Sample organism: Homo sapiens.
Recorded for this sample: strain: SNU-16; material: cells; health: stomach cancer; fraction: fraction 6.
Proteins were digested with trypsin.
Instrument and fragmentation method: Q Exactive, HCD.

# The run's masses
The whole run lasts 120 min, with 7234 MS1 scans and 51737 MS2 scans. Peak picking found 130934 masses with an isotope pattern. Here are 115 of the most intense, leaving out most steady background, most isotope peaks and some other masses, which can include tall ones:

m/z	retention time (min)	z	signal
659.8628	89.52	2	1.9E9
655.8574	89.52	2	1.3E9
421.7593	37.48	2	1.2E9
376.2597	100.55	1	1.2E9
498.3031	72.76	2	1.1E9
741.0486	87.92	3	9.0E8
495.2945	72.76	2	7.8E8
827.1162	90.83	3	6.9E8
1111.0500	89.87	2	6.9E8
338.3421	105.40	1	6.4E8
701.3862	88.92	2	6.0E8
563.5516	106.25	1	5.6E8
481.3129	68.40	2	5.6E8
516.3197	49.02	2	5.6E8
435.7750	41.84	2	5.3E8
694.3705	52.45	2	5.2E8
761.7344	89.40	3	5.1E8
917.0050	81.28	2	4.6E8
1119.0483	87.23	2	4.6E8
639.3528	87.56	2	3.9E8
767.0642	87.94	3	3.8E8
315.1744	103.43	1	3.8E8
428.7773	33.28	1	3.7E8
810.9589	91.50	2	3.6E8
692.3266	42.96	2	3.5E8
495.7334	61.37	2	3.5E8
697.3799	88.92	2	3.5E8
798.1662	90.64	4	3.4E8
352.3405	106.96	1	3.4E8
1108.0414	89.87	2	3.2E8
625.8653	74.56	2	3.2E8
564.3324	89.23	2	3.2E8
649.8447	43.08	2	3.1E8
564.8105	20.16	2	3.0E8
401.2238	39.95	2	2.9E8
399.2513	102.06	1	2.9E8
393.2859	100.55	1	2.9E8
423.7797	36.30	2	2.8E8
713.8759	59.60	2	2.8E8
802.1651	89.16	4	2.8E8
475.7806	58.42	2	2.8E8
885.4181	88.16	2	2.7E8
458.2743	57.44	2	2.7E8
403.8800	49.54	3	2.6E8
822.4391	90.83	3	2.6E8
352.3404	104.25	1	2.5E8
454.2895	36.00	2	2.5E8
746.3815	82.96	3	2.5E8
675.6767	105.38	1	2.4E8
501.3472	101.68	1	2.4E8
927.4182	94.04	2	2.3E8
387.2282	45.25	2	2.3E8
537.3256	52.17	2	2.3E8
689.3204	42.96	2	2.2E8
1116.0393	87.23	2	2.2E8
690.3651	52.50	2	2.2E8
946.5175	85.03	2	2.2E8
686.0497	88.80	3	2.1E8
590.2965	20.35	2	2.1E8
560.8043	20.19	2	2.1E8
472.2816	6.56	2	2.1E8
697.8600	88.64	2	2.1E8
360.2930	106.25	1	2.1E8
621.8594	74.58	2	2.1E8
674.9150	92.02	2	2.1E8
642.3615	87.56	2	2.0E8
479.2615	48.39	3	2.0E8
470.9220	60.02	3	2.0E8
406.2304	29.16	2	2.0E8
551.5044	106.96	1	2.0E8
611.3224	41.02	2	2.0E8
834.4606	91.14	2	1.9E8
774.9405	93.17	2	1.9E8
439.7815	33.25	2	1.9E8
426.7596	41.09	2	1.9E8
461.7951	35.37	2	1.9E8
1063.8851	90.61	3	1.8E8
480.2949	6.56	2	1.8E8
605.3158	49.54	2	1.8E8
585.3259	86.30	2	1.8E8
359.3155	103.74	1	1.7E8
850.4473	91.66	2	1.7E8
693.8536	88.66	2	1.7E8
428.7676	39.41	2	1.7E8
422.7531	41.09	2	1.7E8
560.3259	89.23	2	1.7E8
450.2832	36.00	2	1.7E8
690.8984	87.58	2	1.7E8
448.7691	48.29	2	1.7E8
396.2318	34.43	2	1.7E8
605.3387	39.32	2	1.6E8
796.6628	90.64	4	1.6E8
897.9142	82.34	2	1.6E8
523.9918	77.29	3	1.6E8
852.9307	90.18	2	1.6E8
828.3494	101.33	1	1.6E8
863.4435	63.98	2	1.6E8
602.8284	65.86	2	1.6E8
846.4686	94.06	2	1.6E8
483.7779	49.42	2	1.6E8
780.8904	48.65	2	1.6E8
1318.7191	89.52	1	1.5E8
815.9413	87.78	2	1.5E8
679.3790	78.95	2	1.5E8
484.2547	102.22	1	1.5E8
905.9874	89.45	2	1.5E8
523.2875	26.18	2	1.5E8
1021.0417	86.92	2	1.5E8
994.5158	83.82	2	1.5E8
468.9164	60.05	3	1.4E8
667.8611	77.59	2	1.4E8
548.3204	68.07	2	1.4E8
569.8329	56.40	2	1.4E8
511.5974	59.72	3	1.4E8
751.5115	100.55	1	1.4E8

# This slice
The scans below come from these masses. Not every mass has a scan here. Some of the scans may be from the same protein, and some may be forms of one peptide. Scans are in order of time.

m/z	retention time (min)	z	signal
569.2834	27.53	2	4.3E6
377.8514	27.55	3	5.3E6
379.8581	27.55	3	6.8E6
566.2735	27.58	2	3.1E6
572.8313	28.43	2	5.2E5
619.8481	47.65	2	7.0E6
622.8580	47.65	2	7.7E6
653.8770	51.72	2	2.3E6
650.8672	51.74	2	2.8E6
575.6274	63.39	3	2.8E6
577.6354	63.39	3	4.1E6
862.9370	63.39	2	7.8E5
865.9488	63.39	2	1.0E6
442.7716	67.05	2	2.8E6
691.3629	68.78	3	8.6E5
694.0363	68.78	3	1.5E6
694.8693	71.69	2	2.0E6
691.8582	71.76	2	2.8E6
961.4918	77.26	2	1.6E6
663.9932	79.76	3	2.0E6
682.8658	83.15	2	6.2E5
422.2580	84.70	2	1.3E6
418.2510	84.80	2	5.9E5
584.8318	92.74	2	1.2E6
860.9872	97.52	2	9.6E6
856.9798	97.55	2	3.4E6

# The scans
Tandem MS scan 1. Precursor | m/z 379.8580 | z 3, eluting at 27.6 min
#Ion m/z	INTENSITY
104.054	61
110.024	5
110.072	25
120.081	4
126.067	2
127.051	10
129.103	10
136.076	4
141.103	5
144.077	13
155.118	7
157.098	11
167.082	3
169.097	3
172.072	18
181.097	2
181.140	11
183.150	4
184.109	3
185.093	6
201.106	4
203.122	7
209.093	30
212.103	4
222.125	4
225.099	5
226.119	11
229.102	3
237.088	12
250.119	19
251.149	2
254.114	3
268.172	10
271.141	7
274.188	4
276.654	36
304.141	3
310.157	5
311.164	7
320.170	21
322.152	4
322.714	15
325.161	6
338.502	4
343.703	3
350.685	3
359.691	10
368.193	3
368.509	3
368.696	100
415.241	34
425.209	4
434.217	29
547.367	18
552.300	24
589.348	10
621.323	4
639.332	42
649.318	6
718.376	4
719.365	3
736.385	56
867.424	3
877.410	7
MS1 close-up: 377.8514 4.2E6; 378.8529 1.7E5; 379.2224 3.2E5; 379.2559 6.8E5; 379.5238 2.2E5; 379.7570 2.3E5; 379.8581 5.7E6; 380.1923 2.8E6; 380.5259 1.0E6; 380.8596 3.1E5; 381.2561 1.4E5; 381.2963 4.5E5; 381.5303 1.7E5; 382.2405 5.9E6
Best candidate: NGVMPSHFSR[+6.0201]
Confidence in the match: very strong, 99%
Peak labels:
368.696  y6++
104.054  Imm-M
736.385  y6
639.332  y5
276.654  y4++
415.241  y3
434.217  y7++
110.072  Imm-H
552.300  y4
320.170  y5++
172.072  b2
144.077  a2
181.140  y1
157.098  int GV
268.172  y2
129.103  int GV-CO
359.691  y6-H2O++
311.164  y5-H2O++
271.141  b3
185.093  int PS
225.099  int SH
120.081  Imm-F
621.323  y5-H2O
201.106  int MP-CO
718.376  y6-H2O
425.209  y7-H2O++
322.152  int PSH
304.141  int PSH-H2O
867.424  y7
719.365  y6-NH3
254.114  b3-NH3
229.102  int MP
167.082  int PS-H2O
251.149  y2-NH3

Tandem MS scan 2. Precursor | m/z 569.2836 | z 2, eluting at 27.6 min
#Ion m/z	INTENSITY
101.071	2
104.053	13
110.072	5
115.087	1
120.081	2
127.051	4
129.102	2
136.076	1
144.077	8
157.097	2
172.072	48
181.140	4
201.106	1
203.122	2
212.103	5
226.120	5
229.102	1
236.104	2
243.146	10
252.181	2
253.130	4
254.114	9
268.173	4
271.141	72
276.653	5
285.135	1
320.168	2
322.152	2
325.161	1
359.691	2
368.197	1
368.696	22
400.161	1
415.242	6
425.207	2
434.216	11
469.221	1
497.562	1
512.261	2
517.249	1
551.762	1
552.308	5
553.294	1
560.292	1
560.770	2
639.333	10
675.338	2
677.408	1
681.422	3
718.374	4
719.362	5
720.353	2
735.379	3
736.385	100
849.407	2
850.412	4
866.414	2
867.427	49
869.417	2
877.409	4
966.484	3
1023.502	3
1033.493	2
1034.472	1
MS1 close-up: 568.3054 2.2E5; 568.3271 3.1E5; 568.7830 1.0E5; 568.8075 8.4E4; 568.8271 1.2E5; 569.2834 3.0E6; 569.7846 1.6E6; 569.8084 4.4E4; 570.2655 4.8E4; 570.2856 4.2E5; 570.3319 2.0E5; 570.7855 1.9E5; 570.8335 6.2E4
Same neutral mass as scan 1, at another charge and at about the same time. Shared peaks include scan 1's y2, y3, y5, y5++, y6, y6++, y7 and y7++.
Best candidate: NGVMPSHFSR[+6.0201]
Confidence in the match: very strong, 99%
Peak labels:
736.385  y6
271.141  b3
867.427  y7
172.072  b2
368.696  y6++
104.053  Imm-M
434.216  y7++
639.333  y5
243.146  a3
254.114  b3-NH3
144.077  a2
415.242  y3
110.072  Imm-H
719.362  y6-NH3
253.130  b3-H2O
718.374  y6-H2O
268.173  y2
181.140  y1
966.484  y8
849.407  y7-H2O
320.168  y5++
120.081  Imm-F
322.152  int PSH
157.097  int GV
560.770  parent-NH3++
425.207  y7-H2O++
129.102  int GV-CO
512.261  y9++
359.691  y6-H2O++
469.221  int PSHF
285.135  int HF
201.106  int MP-CO
229.102  int MP

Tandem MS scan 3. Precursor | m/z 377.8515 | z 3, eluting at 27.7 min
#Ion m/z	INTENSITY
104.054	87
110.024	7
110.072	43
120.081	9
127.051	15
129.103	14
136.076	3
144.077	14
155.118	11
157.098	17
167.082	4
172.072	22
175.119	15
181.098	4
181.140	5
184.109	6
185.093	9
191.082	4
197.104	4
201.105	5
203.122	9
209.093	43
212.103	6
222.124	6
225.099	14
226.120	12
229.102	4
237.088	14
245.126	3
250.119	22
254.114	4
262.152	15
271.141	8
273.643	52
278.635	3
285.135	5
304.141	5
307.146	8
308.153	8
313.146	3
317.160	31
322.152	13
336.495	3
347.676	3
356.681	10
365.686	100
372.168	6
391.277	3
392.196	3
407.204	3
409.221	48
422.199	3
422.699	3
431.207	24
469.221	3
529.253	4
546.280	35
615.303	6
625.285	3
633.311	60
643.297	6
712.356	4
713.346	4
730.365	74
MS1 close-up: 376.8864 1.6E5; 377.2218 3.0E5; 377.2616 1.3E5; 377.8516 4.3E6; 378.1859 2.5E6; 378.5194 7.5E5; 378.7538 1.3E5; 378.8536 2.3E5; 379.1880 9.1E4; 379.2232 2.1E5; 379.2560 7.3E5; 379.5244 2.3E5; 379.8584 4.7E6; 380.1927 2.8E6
Compared with scan 1, this peptide measures about 6.02 Da lighter. Shared peaks include scan 1's b2 and b3. Moved by the same mass, divided by the ion's charge: scan 1's y1 to 175.119, y2 to 262.152, y3 to 409.221, y4 to 546.280, y4++ to 273.643.
Best candidate: NGVMPSHFSR
Confidence in the match: very strong, 99%
Peak labels:
365.686  y6++
104.054  Imm-M
730.365  y6
633.311  y5
273.643  y4++
409.221  y3
110.072  Imm-H
546.280  y4
317.160  y5++
431.207  y7++
172.072  b2
157.098  int GV
262.152  y2
175.119  y1
144.077  a2
129.103  int GV-CO
225.099  int SH
322.152  int PSH
356.681  y6-H2O++
120.081  Imm-F
185.093  int PS
271.141  b3
308.153  y5-H2O++
372.168  int SHF
615.303  y5-H2O
304.141  int PSH-H2O
285.135  int HF
201.105  int MP-CO
712.356  y6-H2O
167.082  int PS-H2O
529.253  y4-NH3
254.114  b3-NH3
229.102  int MP
197.104  int SH-CO
392.196  y3-NH3
469.221  int PSHF
245.126  y2-NH3
422.199  y7-H2O++

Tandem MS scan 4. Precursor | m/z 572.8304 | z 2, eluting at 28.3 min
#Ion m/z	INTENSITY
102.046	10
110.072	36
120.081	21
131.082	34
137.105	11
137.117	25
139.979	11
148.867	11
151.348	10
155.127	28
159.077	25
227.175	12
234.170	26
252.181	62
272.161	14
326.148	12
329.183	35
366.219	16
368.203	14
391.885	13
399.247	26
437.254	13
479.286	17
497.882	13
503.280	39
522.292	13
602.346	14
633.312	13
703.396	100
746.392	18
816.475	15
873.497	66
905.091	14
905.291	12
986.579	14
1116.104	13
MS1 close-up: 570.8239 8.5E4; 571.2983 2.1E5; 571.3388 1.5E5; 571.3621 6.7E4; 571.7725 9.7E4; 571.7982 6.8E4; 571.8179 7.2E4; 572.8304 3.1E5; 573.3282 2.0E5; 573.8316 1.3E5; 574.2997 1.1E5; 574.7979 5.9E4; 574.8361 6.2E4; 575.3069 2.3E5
Best candidate: SALGITVHQGR[+6.0201]
Confidence in the match: very strong, 99%
Peak labels:
703.396  y6
873.497  y8
503.280  y4
110.072  Imm-H
329.183  b4
131.082  a2
159.077  b2
366.219  y3
816.475  y7
272.161  b3
986.579  y9
602.346  y5
437.254  y8++

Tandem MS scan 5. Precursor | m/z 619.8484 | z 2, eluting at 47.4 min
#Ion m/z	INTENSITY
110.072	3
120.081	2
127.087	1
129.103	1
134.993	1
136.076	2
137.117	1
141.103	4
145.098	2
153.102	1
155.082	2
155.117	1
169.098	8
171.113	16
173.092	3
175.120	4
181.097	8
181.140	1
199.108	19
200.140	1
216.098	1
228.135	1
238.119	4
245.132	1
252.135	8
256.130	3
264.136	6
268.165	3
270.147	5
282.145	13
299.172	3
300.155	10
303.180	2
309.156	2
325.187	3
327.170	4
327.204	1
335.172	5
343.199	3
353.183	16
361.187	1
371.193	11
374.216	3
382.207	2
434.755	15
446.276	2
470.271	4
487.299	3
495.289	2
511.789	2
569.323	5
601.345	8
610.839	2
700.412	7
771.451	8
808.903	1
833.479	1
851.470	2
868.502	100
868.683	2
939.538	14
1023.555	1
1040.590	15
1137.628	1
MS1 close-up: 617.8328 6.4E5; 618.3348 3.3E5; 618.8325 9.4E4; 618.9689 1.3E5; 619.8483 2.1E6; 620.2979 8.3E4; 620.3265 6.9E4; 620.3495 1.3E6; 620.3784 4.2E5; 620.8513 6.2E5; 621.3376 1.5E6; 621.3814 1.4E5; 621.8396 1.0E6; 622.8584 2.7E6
Best candidate: TPTAPAVNLAGAR
Confidence in the match: very strong, 99%
Peak labels:
868.502  y9
199.108  b2
171.113  a2
353.183  b4-H2O
434.755  y9++
1040.590  y11
939.538  y10
282.145  b3-H2O
371.193  b4
300.155  b3
771.451  y8
181.097  b2-H2O
252.135  int PTA-H2O
169.098  int AP
601.345  y6
700.412  y7
569.323  y12++
270.147  int PTA
470.271  y10++
141.103  int AP-CO
175.120  y1
487.299  y5
173.092  int TA
343.199  a4
299.172  int NLA
374.216  y4
268.165  int PAV
145.098  int TA-CO
382.207  int PAVN
155.082  int TA-H2O
851.470  y9-NH3
610.839  parent-H2O++
303.180  y3
511.789  y11-H2O++
228.135  int NL
327.204  int VNL
1023.555  y11-NH3
200.140  int NL-CO

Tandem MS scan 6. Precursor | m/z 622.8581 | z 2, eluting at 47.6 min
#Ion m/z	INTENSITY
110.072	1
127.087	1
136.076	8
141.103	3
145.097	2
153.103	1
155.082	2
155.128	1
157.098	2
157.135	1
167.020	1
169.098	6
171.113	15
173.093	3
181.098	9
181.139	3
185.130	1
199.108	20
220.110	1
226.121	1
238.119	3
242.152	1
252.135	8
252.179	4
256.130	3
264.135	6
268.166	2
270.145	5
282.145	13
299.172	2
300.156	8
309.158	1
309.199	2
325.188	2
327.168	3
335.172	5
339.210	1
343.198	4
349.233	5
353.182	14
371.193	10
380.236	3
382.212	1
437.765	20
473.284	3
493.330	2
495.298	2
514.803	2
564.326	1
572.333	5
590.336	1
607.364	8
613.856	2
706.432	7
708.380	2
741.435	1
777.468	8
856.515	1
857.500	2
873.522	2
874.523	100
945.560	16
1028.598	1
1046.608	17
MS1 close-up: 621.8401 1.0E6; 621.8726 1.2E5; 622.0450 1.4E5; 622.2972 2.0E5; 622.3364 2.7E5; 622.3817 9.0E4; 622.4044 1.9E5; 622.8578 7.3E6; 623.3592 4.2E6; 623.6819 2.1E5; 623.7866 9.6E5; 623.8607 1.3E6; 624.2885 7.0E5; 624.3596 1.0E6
Compared with scan 5, the neutral mass is about 6.02 Da heavier. The peaks in common include that scan's b2, b3 and b4. Shifted by that mass: scan 5's y1 to 181.139, y3 to 309.199, y4 to 380.236, y6 to 607.364, y7 to 706.432.
Best candidate: TPTAPAVNLAGAR[+6.0201]
Confidence in the match: very strong, 99%
Peak labels:
874.523  y9
199.108  b2
437.765  y9++
1046.608  y11
945.560  y10
171.113  a2
353.182  b4-H2O
282.145  b3-H2O
371.193  b4
181.098  b2-H2O
777.468  y8
607.364  y6
300.156  b3
252.135  int PTA-H2O
706.432  y7
169.098  int AP
270.145  int PTA
572.333  y12++
343.198  a4
252.179  y2
473.284  y10++
380.236  y4
173.093  int TA
181.139  y1
141.103  int AP-CO
145.097  int TA-CO
268.166  int PAV
309.199  y3
155.082  int TA-H2O
857.500  y9-NH3
299.172  int NLA
613.856  parent-H2O++
495.298  int PAVNL
514.803  y11-H2O++
382.212  int PAVN
185.130  int LA
590.336  y6-NH3
242.152  int LAG
157.135  int LA-CO
1028.598  y11-H2O

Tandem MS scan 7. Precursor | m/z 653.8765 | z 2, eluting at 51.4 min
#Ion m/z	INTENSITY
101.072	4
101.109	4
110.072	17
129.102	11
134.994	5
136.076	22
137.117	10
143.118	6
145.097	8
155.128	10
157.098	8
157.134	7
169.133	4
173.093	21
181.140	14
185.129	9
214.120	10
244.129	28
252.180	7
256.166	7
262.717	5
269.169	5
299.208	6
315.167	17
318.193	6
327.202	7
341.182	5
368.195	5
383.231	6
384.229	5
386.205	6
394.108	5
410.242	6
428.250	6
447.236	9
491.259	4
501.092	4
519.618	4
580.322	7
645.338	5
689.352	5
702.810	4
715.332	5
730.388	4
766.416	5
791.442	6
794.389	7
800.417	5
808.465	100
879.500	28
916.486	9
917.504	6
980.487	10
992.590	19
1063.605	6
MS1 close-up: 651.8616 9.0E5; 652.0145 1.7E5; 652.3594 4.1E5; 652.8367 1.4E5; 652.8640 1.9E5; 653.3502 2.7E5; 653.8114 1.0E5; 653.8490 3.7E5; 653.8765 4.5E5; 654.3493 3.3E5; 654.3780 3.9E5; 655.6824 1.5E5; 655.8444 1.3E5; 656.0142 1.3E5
Best candidate: TAAALAPASLTSAR[+6.0201]
Confidence in the match: very strong, 99%
Peak labels:
808.465  y8
244.129  b3
879.500  y9
173.093  b2
992.590  y10
315.167  b4
181.140  y1
214.120  int AAA
185.129  int AL
145.097  a2
256.166  int AAL
157.134  int AL-CO
327.202  int AAAL
252.180  y2
410.242  b5-H2O
428.250  b5
791.442  y8-NH3

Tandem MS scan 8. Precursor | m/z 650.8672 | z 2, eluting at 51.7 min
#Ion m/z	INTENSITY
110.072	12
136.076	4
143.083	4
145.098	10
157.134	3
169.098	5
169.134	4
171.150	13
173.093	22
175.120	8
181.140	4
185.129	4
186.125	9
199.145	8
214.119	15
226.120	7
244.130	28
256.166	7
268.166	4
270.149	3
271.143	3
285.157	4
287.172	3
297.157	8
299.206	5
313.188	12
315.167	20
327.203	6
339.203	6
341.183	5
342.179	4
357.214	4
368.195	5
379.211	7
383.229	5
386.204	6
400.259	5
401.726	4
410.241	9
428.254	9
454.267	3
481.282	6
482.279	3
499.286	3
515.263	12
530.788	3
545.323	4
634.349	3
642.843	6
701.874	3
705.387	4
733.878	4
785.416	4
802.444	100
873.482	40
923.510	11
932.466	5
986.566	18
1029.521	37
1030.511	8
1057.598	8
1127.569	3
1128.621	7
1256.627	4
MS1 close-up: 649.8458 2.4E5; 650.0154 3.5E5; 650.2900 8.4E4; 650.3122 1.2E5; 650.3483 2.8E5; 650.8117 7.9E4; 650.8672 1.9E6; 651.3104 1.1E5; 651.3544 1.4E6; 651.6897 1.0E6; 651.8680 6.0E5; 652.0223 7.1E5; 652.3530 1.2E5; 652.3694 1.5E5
Relative to scan 7, the neutral mass is about 6.02 Da lighter. Recurring here: scan 7's b2, b3, b4 and b5. Moved by the same mass: scan 7's y1 to 175.120, y8 to 802.444, y9 to 873.482, y10 to 986.566.
Best candidate: TAAALAPASLTSAR
Confidence in the match: very strong, 99%
Peak labels:
802.444  y8
873.482  y9
244.130  b3
173.093  b2
315.167  b4
986.566  y10
214.119  int AAA
145.098  a2
410.241  b5-H2O
428.254  b5
1057.598  y11
175.120  y1
297.157  b4-H2O
256.166  int AAL
226.120  b3-H2O
327.203  int AAAL
481.282  b6-H2O
169.098  int AP
400.259  a5
785.416  y8-NH3
705.387  y7
185.129  int AL
401.726  y8++
143.083  int AA
634.349  y6
287.172  a4
157.134  int AL-CO
499.286  b6

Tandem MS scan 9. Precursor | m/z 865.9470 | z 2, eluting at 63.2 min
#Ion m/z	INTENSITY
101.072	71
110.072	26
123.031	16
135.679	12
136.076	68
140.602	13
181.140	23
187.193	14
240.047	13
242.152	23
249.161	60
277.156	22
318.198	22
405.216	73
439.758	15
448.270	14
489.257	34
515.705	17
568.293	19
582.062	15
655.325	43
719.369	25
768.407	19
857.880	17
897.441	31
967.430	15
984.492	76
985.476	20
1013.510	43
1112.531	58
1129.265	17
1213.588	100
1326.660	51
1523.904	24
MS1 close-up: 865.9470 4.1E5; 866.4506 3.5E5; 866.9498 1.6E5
Best candidate: YLQLTQSELSSYHR[+6.0201]
Confidence in the match: very strong, 99%
Peak labels:
1213.588  y10
984.492  y8
405.216  b3
101.072  Imm-Q
136.076  Imm-Y
249.161  a2
1112.531  y9
1326.660  y11
655.325  y5
897.441  y7
110.072  Imm-H
719.369  y12-NH3++
181.140  y1
242.152  int LQ
318.198  y2
277.156  b2
768.407  y6
568.293  y4

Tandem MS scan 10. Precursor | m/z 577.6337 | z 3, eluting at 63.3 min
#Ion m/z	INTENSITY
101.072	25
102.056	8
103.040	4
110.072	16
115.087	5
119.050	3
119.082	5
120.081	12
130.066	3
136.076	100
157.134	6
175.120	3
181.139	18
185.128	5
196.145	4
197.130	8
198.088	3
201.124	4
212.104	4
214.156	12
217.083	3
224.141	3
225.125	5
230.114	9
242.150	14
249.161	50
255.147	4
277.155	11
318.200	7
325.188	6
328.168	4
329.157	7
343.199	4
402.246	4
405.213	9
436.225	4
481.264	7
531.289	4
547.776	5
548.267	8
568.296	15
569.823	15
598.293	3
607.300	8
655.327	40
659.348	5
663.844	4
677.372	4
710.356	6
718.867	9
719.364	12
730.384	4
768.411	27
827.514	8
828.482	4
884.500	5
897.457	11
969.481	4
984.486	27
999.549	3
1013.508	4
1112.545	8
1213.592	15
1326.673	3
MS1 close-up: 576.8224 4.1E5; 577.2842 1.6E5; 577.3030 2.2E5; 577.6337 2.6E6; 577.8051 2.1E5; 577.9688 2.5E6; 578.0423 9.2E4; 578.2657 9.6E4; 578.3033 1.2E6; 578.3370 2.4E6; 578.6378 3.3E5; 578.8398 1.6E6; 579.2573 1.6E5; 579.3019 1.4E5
Same neutral mass as scan 9, in a different charge state and at about the same time. The peaks in common include that scan's y4, y5, y6, y7, y8, y9, y10 and y11.
Best candidate: YLQLTQSELSSYHR[+6.0201]
Confidence in the match: very strong, 99%
Peak labels:
136.076  Imm-Y
249.161  a2
655.327  y5
984.486  y8
768.411  y6
101.072  Imm-Q
181.139  y1
110.072  Imm-H
568.296  y4
1213.592  y10
242.150  int LQ
719.364  y12-NH3++
214.156  int LQ-CO
897.457  y7
277.155  b2
230.114  int TQ
405.213  b3
718.867  y12-H2O++
1112.545  y9
102.056  Imm-E
548.267  y9-NH3++
607.300  y10++
318.200  y2
481.264  y3
325.188  int QLT-H2O
547.776  y9-H2O++
328.168  y5++
201.124  int LS
343.199  int QLT
730.384  b6-NH3
663.844  y11++
212.104  int TQ-H2O
217.083  int SE
1326.673  y11
598.293  y10-H2O++

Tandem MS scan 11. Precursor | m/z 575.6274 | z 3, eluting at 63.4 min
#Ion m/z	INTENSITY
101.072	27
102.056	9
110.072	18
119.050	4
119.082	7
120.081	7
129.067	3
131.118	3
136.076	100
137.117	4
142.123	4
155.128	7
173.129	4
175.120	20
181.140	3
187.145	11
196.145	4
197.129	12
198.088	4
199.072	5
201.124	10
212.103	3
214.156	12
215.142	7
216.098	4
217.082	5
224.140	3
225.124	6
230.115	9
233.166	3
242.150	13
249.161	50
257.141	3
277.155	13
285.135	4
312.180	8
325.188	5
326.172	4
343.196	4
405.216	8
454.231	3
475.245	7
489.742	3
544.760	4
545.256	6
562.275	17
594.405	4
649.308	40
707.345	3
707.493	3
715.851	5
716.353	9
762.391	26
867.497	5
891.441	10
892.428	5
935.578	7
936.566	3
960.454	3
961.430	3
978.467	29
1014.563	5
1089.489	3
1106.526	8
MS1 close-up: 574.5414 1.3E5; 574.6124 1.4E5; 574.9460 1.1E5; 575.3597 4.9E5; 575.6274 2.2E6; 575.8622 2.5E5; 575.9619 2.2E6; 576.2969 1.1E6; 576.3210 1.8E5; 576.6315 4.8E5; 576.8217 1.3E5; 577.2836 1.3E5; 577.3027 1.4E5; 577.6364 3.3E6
Against scan 10, this peptide measures about 6.02 Da lighter. The peaks in common include scan 10's b2 and b3. Shifted by that mass: scan 10's y1 to 175.120, y2 to 312.180, y3 to 475.245, y4 to 562.275, y5 to 649.308.
Best candidate: YLQLTQSELSSYHR
Confidence in the match: very strong, 99%
Peak labels:
136.076  Imm-Y
249.161  a2
649.308  y5
978.467  y8
101.072  Imm-Q
762.391  y6
175.120  y1
110.072  Imm-H
562.275  y4
242.150  int LQ
277.155  b2
214.156  int LQ-CO
197.129  int LT-H2O
187.145  int LT-CO
201.124  int LS
891.441  y7
716.353  y12-NH3++
102.056  Imm-E
230.115  int TQ
312.180  y2
405.216  b3
1106.526  y9
475.245  y3
215.142  int LT
545.256  y4-NH3
325.188  int QLT-H2O
217.082  int SE
715.851  y12-H2O++
199.072  int SE-H2O
216.098  int QS
544.760  y9-H2O++
343.196  int QLT
173.129  int LS-CO
198.088  int QS-H2O
960.454  y8-H2O
212.103  int TQ-H2O
1089.489  y9-NH3
489.742  y8++
961.430  y8-NH3

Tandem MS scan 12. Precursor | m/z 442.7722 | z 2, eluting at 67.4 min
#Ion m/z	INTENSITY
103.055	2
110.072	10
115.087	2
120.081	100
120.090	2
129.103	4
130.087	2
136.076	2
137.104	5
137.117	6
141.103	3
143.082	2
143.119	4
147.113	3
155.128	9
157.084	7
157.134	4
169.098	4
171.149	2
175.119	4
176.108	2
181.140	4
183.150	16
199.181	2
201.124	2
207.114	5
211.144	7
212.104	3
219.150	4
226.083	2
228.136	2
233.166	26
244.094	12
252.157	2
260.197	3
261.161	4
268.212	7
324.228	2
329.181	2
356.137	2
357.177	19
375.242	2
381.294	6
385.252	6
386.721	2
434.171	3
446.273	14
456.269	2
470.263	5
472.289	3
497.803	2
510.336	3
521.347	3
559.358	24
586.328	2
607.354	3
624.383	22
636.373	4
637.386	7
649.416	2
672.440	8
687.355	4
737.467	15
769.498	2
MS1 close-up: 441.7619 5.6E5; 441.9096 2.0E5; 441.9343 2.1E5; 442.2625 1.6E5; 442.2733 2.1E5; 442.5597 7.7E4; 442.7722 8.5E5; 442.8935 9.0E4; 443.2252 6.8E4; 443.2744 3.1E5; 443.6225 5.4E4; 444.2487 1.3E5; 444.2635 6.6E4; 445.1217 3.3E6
Best candidate: FLNELIK[+8.0142]
Confidence in the match: strong, 90%
Runners-up: FLNELLK[+8.0142], very weak, 10%
Leucine and isoleucine cannot be told apart here.
Peak labels (top candidate):
120.081  Imm-F
233.166  a2
624.383  y5
357.177  int LNE
737.467  y6
244.094  int NE
155.128  y1
268.212  y2
137.117  y1-H2O
381.294  y3
470.263  int LNEL
261.161  b2
510.336  y4
607.354  y5-NH3
228.136  int LN
226.083  int NE-H2O

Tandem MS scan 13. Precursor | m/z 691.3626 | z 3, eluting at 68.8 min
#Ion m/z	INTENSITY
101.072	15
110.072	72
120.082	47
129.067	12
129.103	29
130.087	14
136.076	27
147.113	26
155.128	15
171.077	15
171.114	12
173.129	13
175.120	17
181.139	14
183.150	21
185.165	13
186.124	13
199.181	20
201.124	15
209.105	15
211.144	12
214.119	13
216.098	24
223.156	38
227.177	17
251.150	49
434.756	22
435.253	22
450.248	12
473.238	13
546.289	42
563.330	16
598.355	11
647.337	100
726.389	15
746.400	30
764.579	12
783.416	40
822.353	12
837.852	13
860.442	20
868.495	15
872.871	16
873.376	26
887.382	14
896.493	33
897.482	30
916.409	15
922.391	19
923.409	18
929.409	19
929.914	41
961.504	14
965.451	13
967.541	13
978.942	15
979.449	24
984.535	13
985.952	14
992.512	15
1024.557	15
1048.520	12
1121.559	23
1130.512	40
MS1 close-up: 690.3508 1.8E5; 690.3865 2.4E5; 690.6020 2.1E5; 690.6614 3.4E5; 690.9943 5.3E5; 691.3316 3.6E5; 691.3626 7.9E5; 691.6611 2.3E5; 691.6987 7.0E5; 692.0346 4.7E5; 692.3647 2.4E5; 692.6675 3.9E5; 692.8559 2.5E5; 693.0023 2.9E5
Best candidate: AGIAHLYGIAGSTNVTGDQVK
Confidence in the match: strong, 90%
Peak labels:
647.337  y6
110.072  Imm-H
546.289  y5
783.416  b8
896.493  b9
746.400  y7
129.103  y1-H2O
136.076  Imm-Y
147.113  y1
216.098  int AGS
860.442  y8
563.330  b6
101.072  a2
726.389  b7
992.512  y20-NH3++
1024.557  b11
961.504  y9
130.087  y1-NH3
967.541  b10
129.067  b2
450.248  b5
1048.520  y10

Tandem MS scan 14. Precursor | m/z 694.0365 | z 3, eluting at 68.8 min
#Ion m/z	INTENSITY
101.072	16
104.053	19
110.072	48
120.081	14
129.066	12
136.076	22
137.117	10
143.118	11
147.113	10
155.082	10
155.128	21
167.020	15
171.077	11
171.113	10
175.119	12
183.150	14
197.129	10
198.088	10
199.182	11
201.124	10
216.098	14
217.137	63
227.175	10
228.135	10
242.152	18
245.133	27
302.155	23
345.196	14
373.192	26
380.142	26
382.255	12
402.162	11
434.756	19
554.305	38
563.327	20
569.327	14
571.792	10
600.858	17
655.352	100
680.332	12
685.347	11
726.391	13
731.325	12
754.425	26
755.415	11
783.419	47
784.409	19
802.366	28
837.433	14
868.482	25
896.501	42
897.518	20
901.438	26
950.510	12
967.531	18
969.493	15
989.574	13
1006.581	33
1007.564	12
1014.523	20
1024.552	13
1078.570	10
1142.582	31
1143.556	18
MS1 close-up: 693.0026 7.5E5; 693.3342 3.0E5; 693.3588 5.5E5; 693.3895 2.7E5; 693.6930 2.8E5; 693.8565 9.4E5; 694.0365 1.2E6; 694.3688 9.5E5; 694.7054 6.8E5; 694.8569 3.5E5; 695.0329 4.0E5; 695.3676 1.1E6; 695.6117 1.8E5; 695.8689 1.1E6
Against scan 13, this peptide measures about 8.02 Da heavier. The peaks in common include scan 13's b2, b6, b7, b8, b9, b10 and b11. Moved by the same mass: that scan's y5 to 554.305, y6 to 655.352, y7 to 754.425.
Best candidate: AGIAHLYGIAGSTNVTGDQVK[+8.0142]
Confidence in the match: very strong, 99%
Peak labels:
655.352  y6
110.072  Imm-H
783.419  b8
896.501  b9
554.305  y5
754.425  y7
136.076  Imm-Y
155.128  y1
563.327  b6
967.531  b10
242.152  b3
101.072  a2
969.493  y9
216.098  int AGS
1024.552  b11
726.391  b7
382.255  y3
129.066  b2
402.162  int TGDQ
137.117  y1-H2O
198.088  int AGS-H2O

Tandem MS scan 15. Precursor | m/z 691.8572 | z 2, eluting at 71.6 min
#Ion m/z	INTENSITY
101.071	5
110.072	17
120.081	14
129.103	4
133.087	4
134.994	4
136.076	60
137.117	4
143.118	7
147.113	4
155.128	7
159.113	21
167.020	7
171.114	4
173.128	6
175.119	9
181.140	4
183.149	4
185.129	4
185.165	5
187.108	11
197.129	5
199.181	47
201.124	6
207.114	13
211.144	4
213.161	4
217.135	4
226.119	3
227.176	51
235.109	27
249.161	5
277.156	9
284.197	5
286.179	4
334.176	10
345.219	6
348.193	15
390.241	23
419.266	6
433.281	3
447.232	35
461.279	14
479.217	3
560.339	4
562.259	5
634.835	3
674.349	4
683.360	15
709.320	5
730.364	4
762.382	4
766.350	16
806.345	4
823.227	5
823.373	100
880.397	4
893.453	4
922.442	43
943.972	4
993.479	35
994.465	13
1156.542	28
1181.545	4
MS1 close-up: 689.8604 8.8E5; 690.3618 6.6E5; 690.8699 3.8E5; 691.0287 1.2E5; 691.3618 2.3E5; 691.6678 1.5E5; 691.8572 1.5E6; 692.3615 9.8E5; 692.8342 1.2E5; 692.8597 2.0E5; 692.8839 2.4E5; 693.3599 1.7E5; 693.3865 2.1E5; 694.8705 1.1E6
Best candidate: LLYAVGGFDGTNR
Confidence in the match: very strong, 99%
Peak labels:
823.373  y8
136.076  Imm-Y
227.176  b2
199.181  a2
922.442  y9
447.232  y4
993.479  y10
1156.542  y11
235.109  int YA
390.241  b3
766.350  y7
348.193  int LYA
461.279  b4
120.081  Imm-F
207.114  int YA-CO
334.176  int YAV
175.119  y1
277.156  int LY
143.118  int AV-CO
562.259  y5
249.161  int LY-CO
171.114  int AV
806.345  y8-NH3
433.281  a4

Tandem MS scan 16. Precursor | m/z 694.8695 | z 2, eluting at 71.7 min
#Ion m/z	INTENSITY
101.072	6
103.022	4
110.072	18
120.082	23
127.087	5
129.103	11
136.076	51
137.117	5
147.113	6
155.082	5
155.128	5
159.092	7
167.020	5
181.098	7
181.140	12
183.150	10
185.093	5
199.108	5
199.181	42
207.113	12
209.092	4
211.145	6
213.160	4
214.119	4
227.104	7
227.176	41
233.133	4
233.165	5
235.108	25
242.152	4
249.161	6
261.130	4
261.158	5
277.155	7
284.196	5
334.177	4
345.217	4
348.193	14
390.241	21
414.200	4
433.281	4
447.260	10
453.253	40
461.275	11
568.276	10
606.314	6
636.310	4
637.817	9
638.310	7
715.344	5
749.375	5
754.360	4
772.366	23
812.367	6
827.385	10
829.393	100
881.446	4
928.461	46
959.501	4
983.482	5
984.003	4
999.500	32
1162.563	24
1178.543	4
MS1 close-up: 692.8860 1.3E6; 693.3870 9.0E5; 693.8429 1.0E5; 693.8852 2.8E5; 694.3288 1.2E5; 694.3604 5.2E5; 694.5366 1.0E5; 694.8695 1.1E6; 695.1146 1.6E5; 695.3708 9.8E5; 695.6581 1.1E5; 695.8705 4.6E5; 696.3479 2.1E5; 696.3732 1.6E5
Relative to scan 15, this peptide measures about 6.02 Da heavier. Shared peaks include scan 15's b2, b3 and b4. Moved by the same mass: scan 15's y1 to 181.140, y4 to 453.253, y5 to 568.276, y7 to 772.366, y8 to 829.393.
Best candidate: LLYAVGGFDGTNR[+6.0201]
Confidence in the match: very strong, 99%
Peak labels:
829.393  y8
136.076  Imm-Y
928.461  y9
199.181  a2
227.176  b2
453.253  y4
999.500  y10
235.108  int YA
1162.563  y11
772.366  y7
120.082  Imm-F
390.241  b3
348.193  int LYA
181.140  y1
207.113  int YA-CO
461.275  b4
568.276  y5
447.260  int LYAV
277.155  int LY
249.161  int LY-CO
812.367  y8-NH3
715.344  y6
433.281  a4
334.177  int YAV
214.119  int VGG
754.360  y7-H2O

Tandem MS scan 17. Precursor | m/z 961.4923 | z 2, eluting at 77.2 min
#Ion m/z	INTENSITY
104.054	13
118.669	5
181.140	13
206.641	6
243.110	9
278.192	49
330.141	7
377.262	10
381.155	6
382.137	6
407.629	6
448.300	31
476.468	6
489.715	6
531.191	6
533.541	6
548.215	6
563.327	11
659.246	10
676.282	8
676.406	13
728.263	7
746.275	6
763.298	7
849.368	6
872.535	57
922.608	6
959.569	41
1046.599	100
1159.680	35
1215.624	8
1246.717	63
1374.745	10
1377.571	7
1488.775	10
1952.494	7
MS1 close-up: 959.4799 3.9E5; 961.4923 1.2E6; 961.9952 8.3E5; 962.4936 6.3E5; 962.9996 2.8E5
Best candidate: AGMSSNQSISSPVLDAVPR[+6.0201]
Confidence in the match: very strong, 99%
Peak labels:
1046.599  y10
1246.717  y12
872.535  y8
278.192  y2
959.569  y9
1159.680  y11
448.300  y4
181.140  y1
104.054  Imm-M
676.406  y6
563.327  y5
659.246  b7-NH3
377.262  y3
243.110  int NQ
676.282  b7
330.141  int SNQ
746.275  b8-NH3
531.191  b6-NH3
548.215  b6

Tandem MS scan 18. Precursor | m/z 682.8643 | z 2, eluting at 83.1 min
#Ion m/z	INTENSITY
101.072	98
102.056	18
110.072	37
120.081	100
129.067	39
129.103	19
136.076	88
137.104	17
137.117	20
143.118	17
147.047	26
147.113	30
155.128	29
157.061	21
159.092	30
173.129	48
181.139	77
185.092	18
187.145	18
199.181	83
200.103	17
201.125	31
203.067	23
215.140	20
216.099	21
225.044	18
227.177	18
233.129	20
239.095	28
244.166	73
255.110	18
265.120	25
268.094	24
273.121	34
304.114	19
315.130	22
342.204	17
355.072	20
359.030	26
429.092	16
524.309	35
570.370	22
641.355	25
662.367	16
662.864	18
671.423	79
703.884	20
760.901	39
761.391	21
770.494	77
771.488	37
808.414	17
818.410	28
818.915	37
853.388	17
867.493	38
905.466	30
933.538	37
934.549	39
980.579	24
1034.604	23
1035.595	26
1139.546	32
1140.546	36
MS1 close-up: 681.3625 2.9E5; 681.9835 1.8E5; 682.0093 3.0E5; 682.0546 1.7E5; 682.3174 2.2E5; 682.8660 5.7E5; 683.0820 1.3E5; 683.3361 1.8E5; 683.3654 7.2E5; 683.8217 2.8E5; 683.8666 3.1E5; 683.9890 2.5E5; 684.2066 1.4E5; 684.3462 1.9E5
Best candidate: GASDTYVTYLIR[+6.0201]
Confidence in the match: very strong, 99%
Peak labels:
101.072  a2
136.076  Imm-Y
671.423  y5
770.494  y6
181.139  y1
129.067  b2
1034.604  y8
570.370  y4
216.099  b3
304.114  int SDT

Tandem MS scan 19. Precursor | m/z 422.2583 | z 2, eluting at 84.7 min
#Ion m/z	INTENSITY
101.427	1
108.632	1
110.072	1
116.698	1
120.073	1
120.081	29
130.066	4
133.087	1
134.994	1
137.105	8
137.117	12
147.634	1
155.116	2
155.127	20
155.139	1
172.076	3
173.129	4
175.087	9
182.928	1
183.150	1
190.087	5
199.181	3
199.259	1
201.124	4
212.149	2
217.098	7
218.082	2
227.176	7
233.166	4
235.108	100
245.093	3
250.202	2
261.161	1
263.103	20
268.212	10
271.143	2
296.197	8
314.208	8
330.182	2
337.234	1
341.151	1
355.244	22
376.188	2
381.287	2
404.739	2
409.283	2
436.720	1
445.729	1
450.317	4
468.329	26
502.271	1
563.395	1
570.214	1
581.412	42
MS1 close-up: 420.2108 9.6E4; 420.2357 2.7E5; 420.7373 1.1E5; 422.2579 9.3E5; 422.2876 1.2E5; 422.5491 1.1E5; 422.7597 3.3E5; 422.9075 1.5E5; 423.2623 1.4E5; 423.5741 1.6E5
Best candidate: DFLLSLK[+8.0142]
Confidence in the match: very strong, 99%
Peak labels:
235.108  a2
581.412  y5
120.081  Imm-F
468.329  y4
355.244  y3
263.103  b2
155.127  y1
137.117  y1-H2O
268.212  y2
314.208  int LLS
296.197  int LLS-H2O
227.176  int LL
173.129  int LS-CO
201.124  int LS
450.317  y4-H2O
233.166  int FL-CO
245.093  b2-H2O
199.181  int LL-CO
250.202  y2-H2O
376.188  b3
261.161  int FL
337.234  y3-H2O

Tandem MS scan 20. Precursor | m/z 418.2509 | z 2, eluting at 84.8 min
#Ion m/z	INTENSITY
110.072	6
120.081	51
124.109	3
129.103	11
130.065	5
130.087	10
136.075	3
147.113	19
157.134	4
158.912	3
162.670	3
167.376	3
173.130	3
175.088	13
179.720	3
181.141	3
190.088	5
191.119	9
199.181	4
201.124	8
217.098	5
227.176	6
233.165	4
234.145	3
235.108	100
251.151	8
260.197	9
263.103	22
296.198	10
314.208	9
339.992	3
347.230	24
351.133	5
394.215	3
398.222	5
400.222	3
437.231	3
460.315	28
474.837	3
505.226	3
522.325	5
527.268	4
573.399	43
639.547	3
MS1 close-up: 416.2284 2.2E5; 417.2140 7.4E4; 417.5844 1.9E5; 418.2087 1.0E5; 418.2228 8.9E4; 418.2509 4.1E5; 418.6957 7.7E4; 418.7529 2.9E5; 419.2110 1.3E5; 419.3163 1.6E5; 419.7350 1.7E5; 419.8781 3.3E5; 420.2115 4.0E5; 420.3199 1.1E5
Against scan 19, the neutral mass is about 8.01 Da lighter. Recurring here: scan 19's b2. Moved by the same mass: scan 19's y1 to 147.113, y2 to 260.197, y3 to 347.230, y4 to 460.315, y5 to 573.399.
Best candidate: DFLLSLK
Confidence in the match: very strong, 98%
Peak labels:
235.108  a2
120.081  Imm-F
573.399  y5
460.315  y4
347.230  y3
263.103  b2
147.113  y1
129.103  y1-H2O
296.198  int LLS-H2O
130.087  y1-NH3
260.197  y2
314.208  int LLS
201.124  int LS
227.176  int LL
199.181  int LL-CO
173.130  int LS-CO

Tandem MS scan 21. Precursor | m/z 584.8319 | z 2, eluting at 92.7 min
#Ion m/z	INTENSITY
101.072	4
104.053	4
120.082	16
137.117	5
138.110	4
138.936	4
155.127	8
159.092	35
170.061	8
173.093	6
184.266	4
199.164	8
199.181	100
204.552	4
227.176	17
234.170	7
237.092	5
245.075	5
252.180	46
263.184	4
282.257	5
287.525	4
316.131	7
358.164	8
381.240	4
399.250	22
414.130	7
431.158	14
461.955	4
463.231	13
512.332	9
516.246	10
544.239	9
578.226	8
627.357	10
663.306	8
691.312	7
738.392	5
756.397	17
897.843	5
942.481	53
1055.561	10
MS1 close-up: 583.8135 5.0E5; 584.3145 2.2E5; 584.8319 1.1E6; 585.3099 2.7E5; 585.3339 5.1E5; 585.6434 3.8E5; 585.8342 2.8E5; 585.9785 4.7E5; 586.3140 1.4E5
Best candidate: IIWEDIFPK[+8.0142]
Confidence in the match: very strong, 99%
Peak labels:
199.181  a2
942.481  y7
252.180  y2
159.092  Imm-W
399.250  y3
227.176  b2
756.397  y6
120.082  Imm-F
431.158  int WED
463.231  y7-NH3++
627.357  y5
1055.561  y8
544.239  int IWED
512.332  y4
358.164  int EDI
155.127  y1
316.131  int WE
234.170  y2-H2O
245.075  int ED
137.117  y1-H2O
738.392  y6-H2O
381.240  y3-H2O

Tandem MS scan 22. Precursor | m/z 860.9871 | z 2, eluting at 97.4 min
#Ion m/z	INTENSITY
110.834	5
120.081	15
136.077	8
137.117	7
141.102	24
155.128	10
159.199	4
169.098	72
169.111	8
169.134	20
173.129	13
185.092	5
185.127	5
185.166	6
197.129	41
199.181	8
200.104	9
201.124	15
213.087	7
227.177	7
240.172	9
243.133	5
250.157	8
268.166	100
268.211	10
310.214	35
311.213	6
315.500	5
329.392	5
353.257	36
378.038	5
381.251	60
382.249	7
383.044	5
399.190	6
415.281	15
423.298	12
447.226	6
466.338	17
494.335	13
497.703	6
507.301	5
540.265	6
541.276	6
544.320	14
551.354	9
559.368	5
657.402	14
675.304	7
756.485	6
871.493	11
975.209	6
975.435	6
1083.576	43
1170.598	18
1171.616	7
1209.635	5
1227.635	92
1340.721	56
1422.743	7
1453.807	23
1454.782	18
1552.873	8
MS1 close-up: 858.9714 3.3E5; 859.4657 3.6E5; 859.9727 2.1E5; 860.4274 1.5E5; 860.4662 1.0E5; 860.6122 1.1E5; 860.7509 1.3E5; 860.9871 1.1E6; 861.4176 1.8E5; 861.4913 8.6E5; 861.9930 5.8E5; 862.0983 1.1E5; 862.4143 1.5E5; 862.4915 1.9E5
Best candidate: APVILGSPDDVLEFLK[+8.0142]
Confidence in the match: very strong, 99%
Peak labels:
268.166  b3
1227.635  y11
169.098  b2
381.251  b4
1340.721  y12
1083.576  y9
197.129  int PV
353.257  a4
310.214  int PVI
141.102  a2
1453.807  y13
169.134  int PV-CO
466.338  a5
415.281  y3
120.081  Imm-F
657.402  y5
544.320  y4
494.335  b5
423.298  int PVIL
871.493  y7
268.211  y2
155.128  y1
551.354  b6
240.172  a3
199.181  int IL-CO
1552.873  y14
250.157  b3-H2O
213.087  int PD
137.117  y1-H2O
227.177  int IL
756.485  y6
540.265  int PDDVL
1209.635  y11-H2O
243.133  int LE
185.092  int SP

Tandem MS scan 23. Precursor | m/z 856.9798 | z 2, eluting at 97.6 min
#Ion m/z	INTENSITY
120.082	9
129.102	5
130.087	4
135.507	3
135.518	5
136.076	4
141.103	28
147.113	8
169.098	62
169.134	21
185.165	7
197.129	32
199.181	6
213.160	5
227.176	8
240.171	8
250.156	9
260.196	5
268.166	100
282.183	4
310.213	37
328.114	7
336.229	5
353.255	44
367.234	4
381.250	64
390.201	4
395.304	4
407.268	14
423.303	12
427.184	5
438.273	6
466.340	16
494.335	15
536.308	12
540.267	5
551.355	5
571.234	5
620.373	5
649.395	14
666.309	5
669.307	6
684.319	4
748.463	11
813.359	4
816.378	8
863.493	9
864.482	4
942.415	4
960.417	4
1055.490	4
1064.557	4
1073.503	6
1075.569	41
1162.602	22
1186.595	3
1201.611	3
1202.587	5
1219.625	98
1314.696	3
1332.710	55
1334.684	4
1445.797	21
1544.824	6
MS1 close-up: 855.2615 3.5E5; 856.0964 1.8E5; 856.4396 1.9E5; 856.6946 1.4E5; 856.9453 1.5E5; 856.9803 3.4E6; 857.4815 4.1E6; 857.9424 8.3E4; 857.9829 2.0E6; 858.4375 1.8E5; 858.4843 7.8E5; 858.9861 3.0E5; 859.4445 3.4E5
Against scan 22, the neutral mass is about 8.01 Da lighter. Recurring here: that scan's b2, b3, b4, b5 and b6. Moved by the same mass: scan 22's y1 to 147.113, y2 to 260.196, y3 to 407.268, y4 to 536.308, y5 to 649.395.
Best candidate: APVILGSPDDVLEFLK
Confidence in the match: very strong, 99%
Peak labels:
268.166  b3
1219.625  y11
381.250  b4
169.098  b2
1332.710  y12
353.255  a4
1075.569  y9
310.213  int PVI
197.129  int PV
141.103  a2
1162.602  y10
1445.797  y13
169.134  int PV-CO
466.340  a5
494.335  b5
407.268  y3
649.395  y5
536.308  y4
748.463  y6
250.156  b3-H2O
120.082  Imm-F
863.493  y7
147.113  y1
240.171  a3
227.176  int IL
328.114  int PDD
185.165  int VI-CO
669.307  int PDDVLE
199.181  int IL-CO
427.184  int PDDV
551.355  b6
620.373  b7-H2O
260.196  y2
540.267  int PDDVL
213.160  int VI
1202.587  y11-NH3
129.102  y1-H2O
390.201  int LEF
130.087  y1-NH3
1064.557  b11
1201.611  y11-H2O
1314.696  y12-H2O

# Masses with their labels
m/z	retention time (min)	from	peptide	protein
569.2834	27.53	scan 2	NGVMPSHFSR[+6.0201]	RPS19
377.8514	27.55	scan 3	NGVMPSHFSR	RPS19
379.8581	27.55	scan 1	NGVMPSHFSR[+6.0201]	RPS19
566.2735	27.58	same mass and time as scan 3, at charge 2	NGVMPSHFSR	RPS19
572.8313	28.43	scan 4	SALGITVHQGR[+6.0201]	KEAP1
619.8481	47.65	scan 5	TPTAPAVNLAGAR	SRRM2
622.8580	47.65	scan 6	TPTAPAVNLAGAR[+6.0201]	SRRM2
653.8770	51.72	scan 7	TAAALAPASLTSAR[+6.0201]	SRRM2
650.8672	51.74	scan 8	TAAALAPASLTSAR	SRRM2
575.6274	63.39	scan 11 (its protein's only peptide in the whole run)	YLQLTQSELSSYHR	TTC9C (rests on one peptide)
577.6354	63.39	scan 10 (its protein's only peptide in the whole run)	YLQLTQSELSSYHR[+6.0201]	TTC9C (rests on one peptide)
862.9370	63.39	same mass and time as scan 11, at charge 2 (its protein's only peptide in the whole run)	YLQLTQSELSSYHR	TTC9C (rests on one peptide)
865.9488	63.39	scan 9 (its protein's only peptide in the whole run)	YLQLTQSELSSYHR[+6.0201]	TTC9C (rests on one peptide)
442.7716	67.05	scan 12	FLNELIK[+8.0142]	UBE3C (or a close relative)
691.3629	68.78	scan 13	AGIAHLYGIAGSTNVTGDQVK	FBP1
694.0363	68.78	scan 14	AGIAHLYGIAGSTNVTGDQVK[+8.0142]	FBP1
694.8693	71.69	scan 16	LLYAVGGFDGTNR[+6.0201]	KEAP1
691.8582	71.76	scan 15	LLYAVGGFDGTNR	KEAP1
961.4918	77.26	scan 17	AGMSSNQSISSPVLDAVPR[+6.0201]	SRRM2
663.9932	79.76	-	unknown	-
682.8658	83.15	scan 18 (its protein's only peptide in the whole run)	GASDTYVTYLIR[+6.0201]	PTPRJ (rests on one peptide)
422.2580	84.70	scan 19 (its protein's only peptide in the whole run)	DFLLSLK[+8.0142]	KTN1 (rests on one peptide)
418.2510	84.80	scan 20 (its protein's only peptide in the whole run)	DFLLSLK	KTN1 (rests on one peptide)
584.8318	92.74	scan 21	IIWEDIFPK[+8.0142]	AGL
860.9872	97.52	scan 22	APVILGSPDDVLEFLK[+8.0142]	FBP1
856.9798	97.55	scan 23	APVILGSPDDVLEFLK	FBP1

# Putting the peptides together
- Scans 4, 15 and 16: 2 peptides of Kelch-like ECH-associated protein 1 (KEAP1, Q14145). These scans cover residues 471-483 and 555-565 of its 624 residues.
- Scans 5, 6, 7, 8 and 17: 3 peptides of Serine/arginine repetitive matrix protein 2 (SRRM2, Q9UQ35). These scans cover residues 1394-1412, 2289-2301 and 2357-2370 of its 2752 residues.
- Scans 13, 14, 22 and 23: 2 peptides of Fructose-1,6-bisphosphatase 1 (FBP1, P09467). These scans cover residues 52-72 and 315-330 of its 338 residues.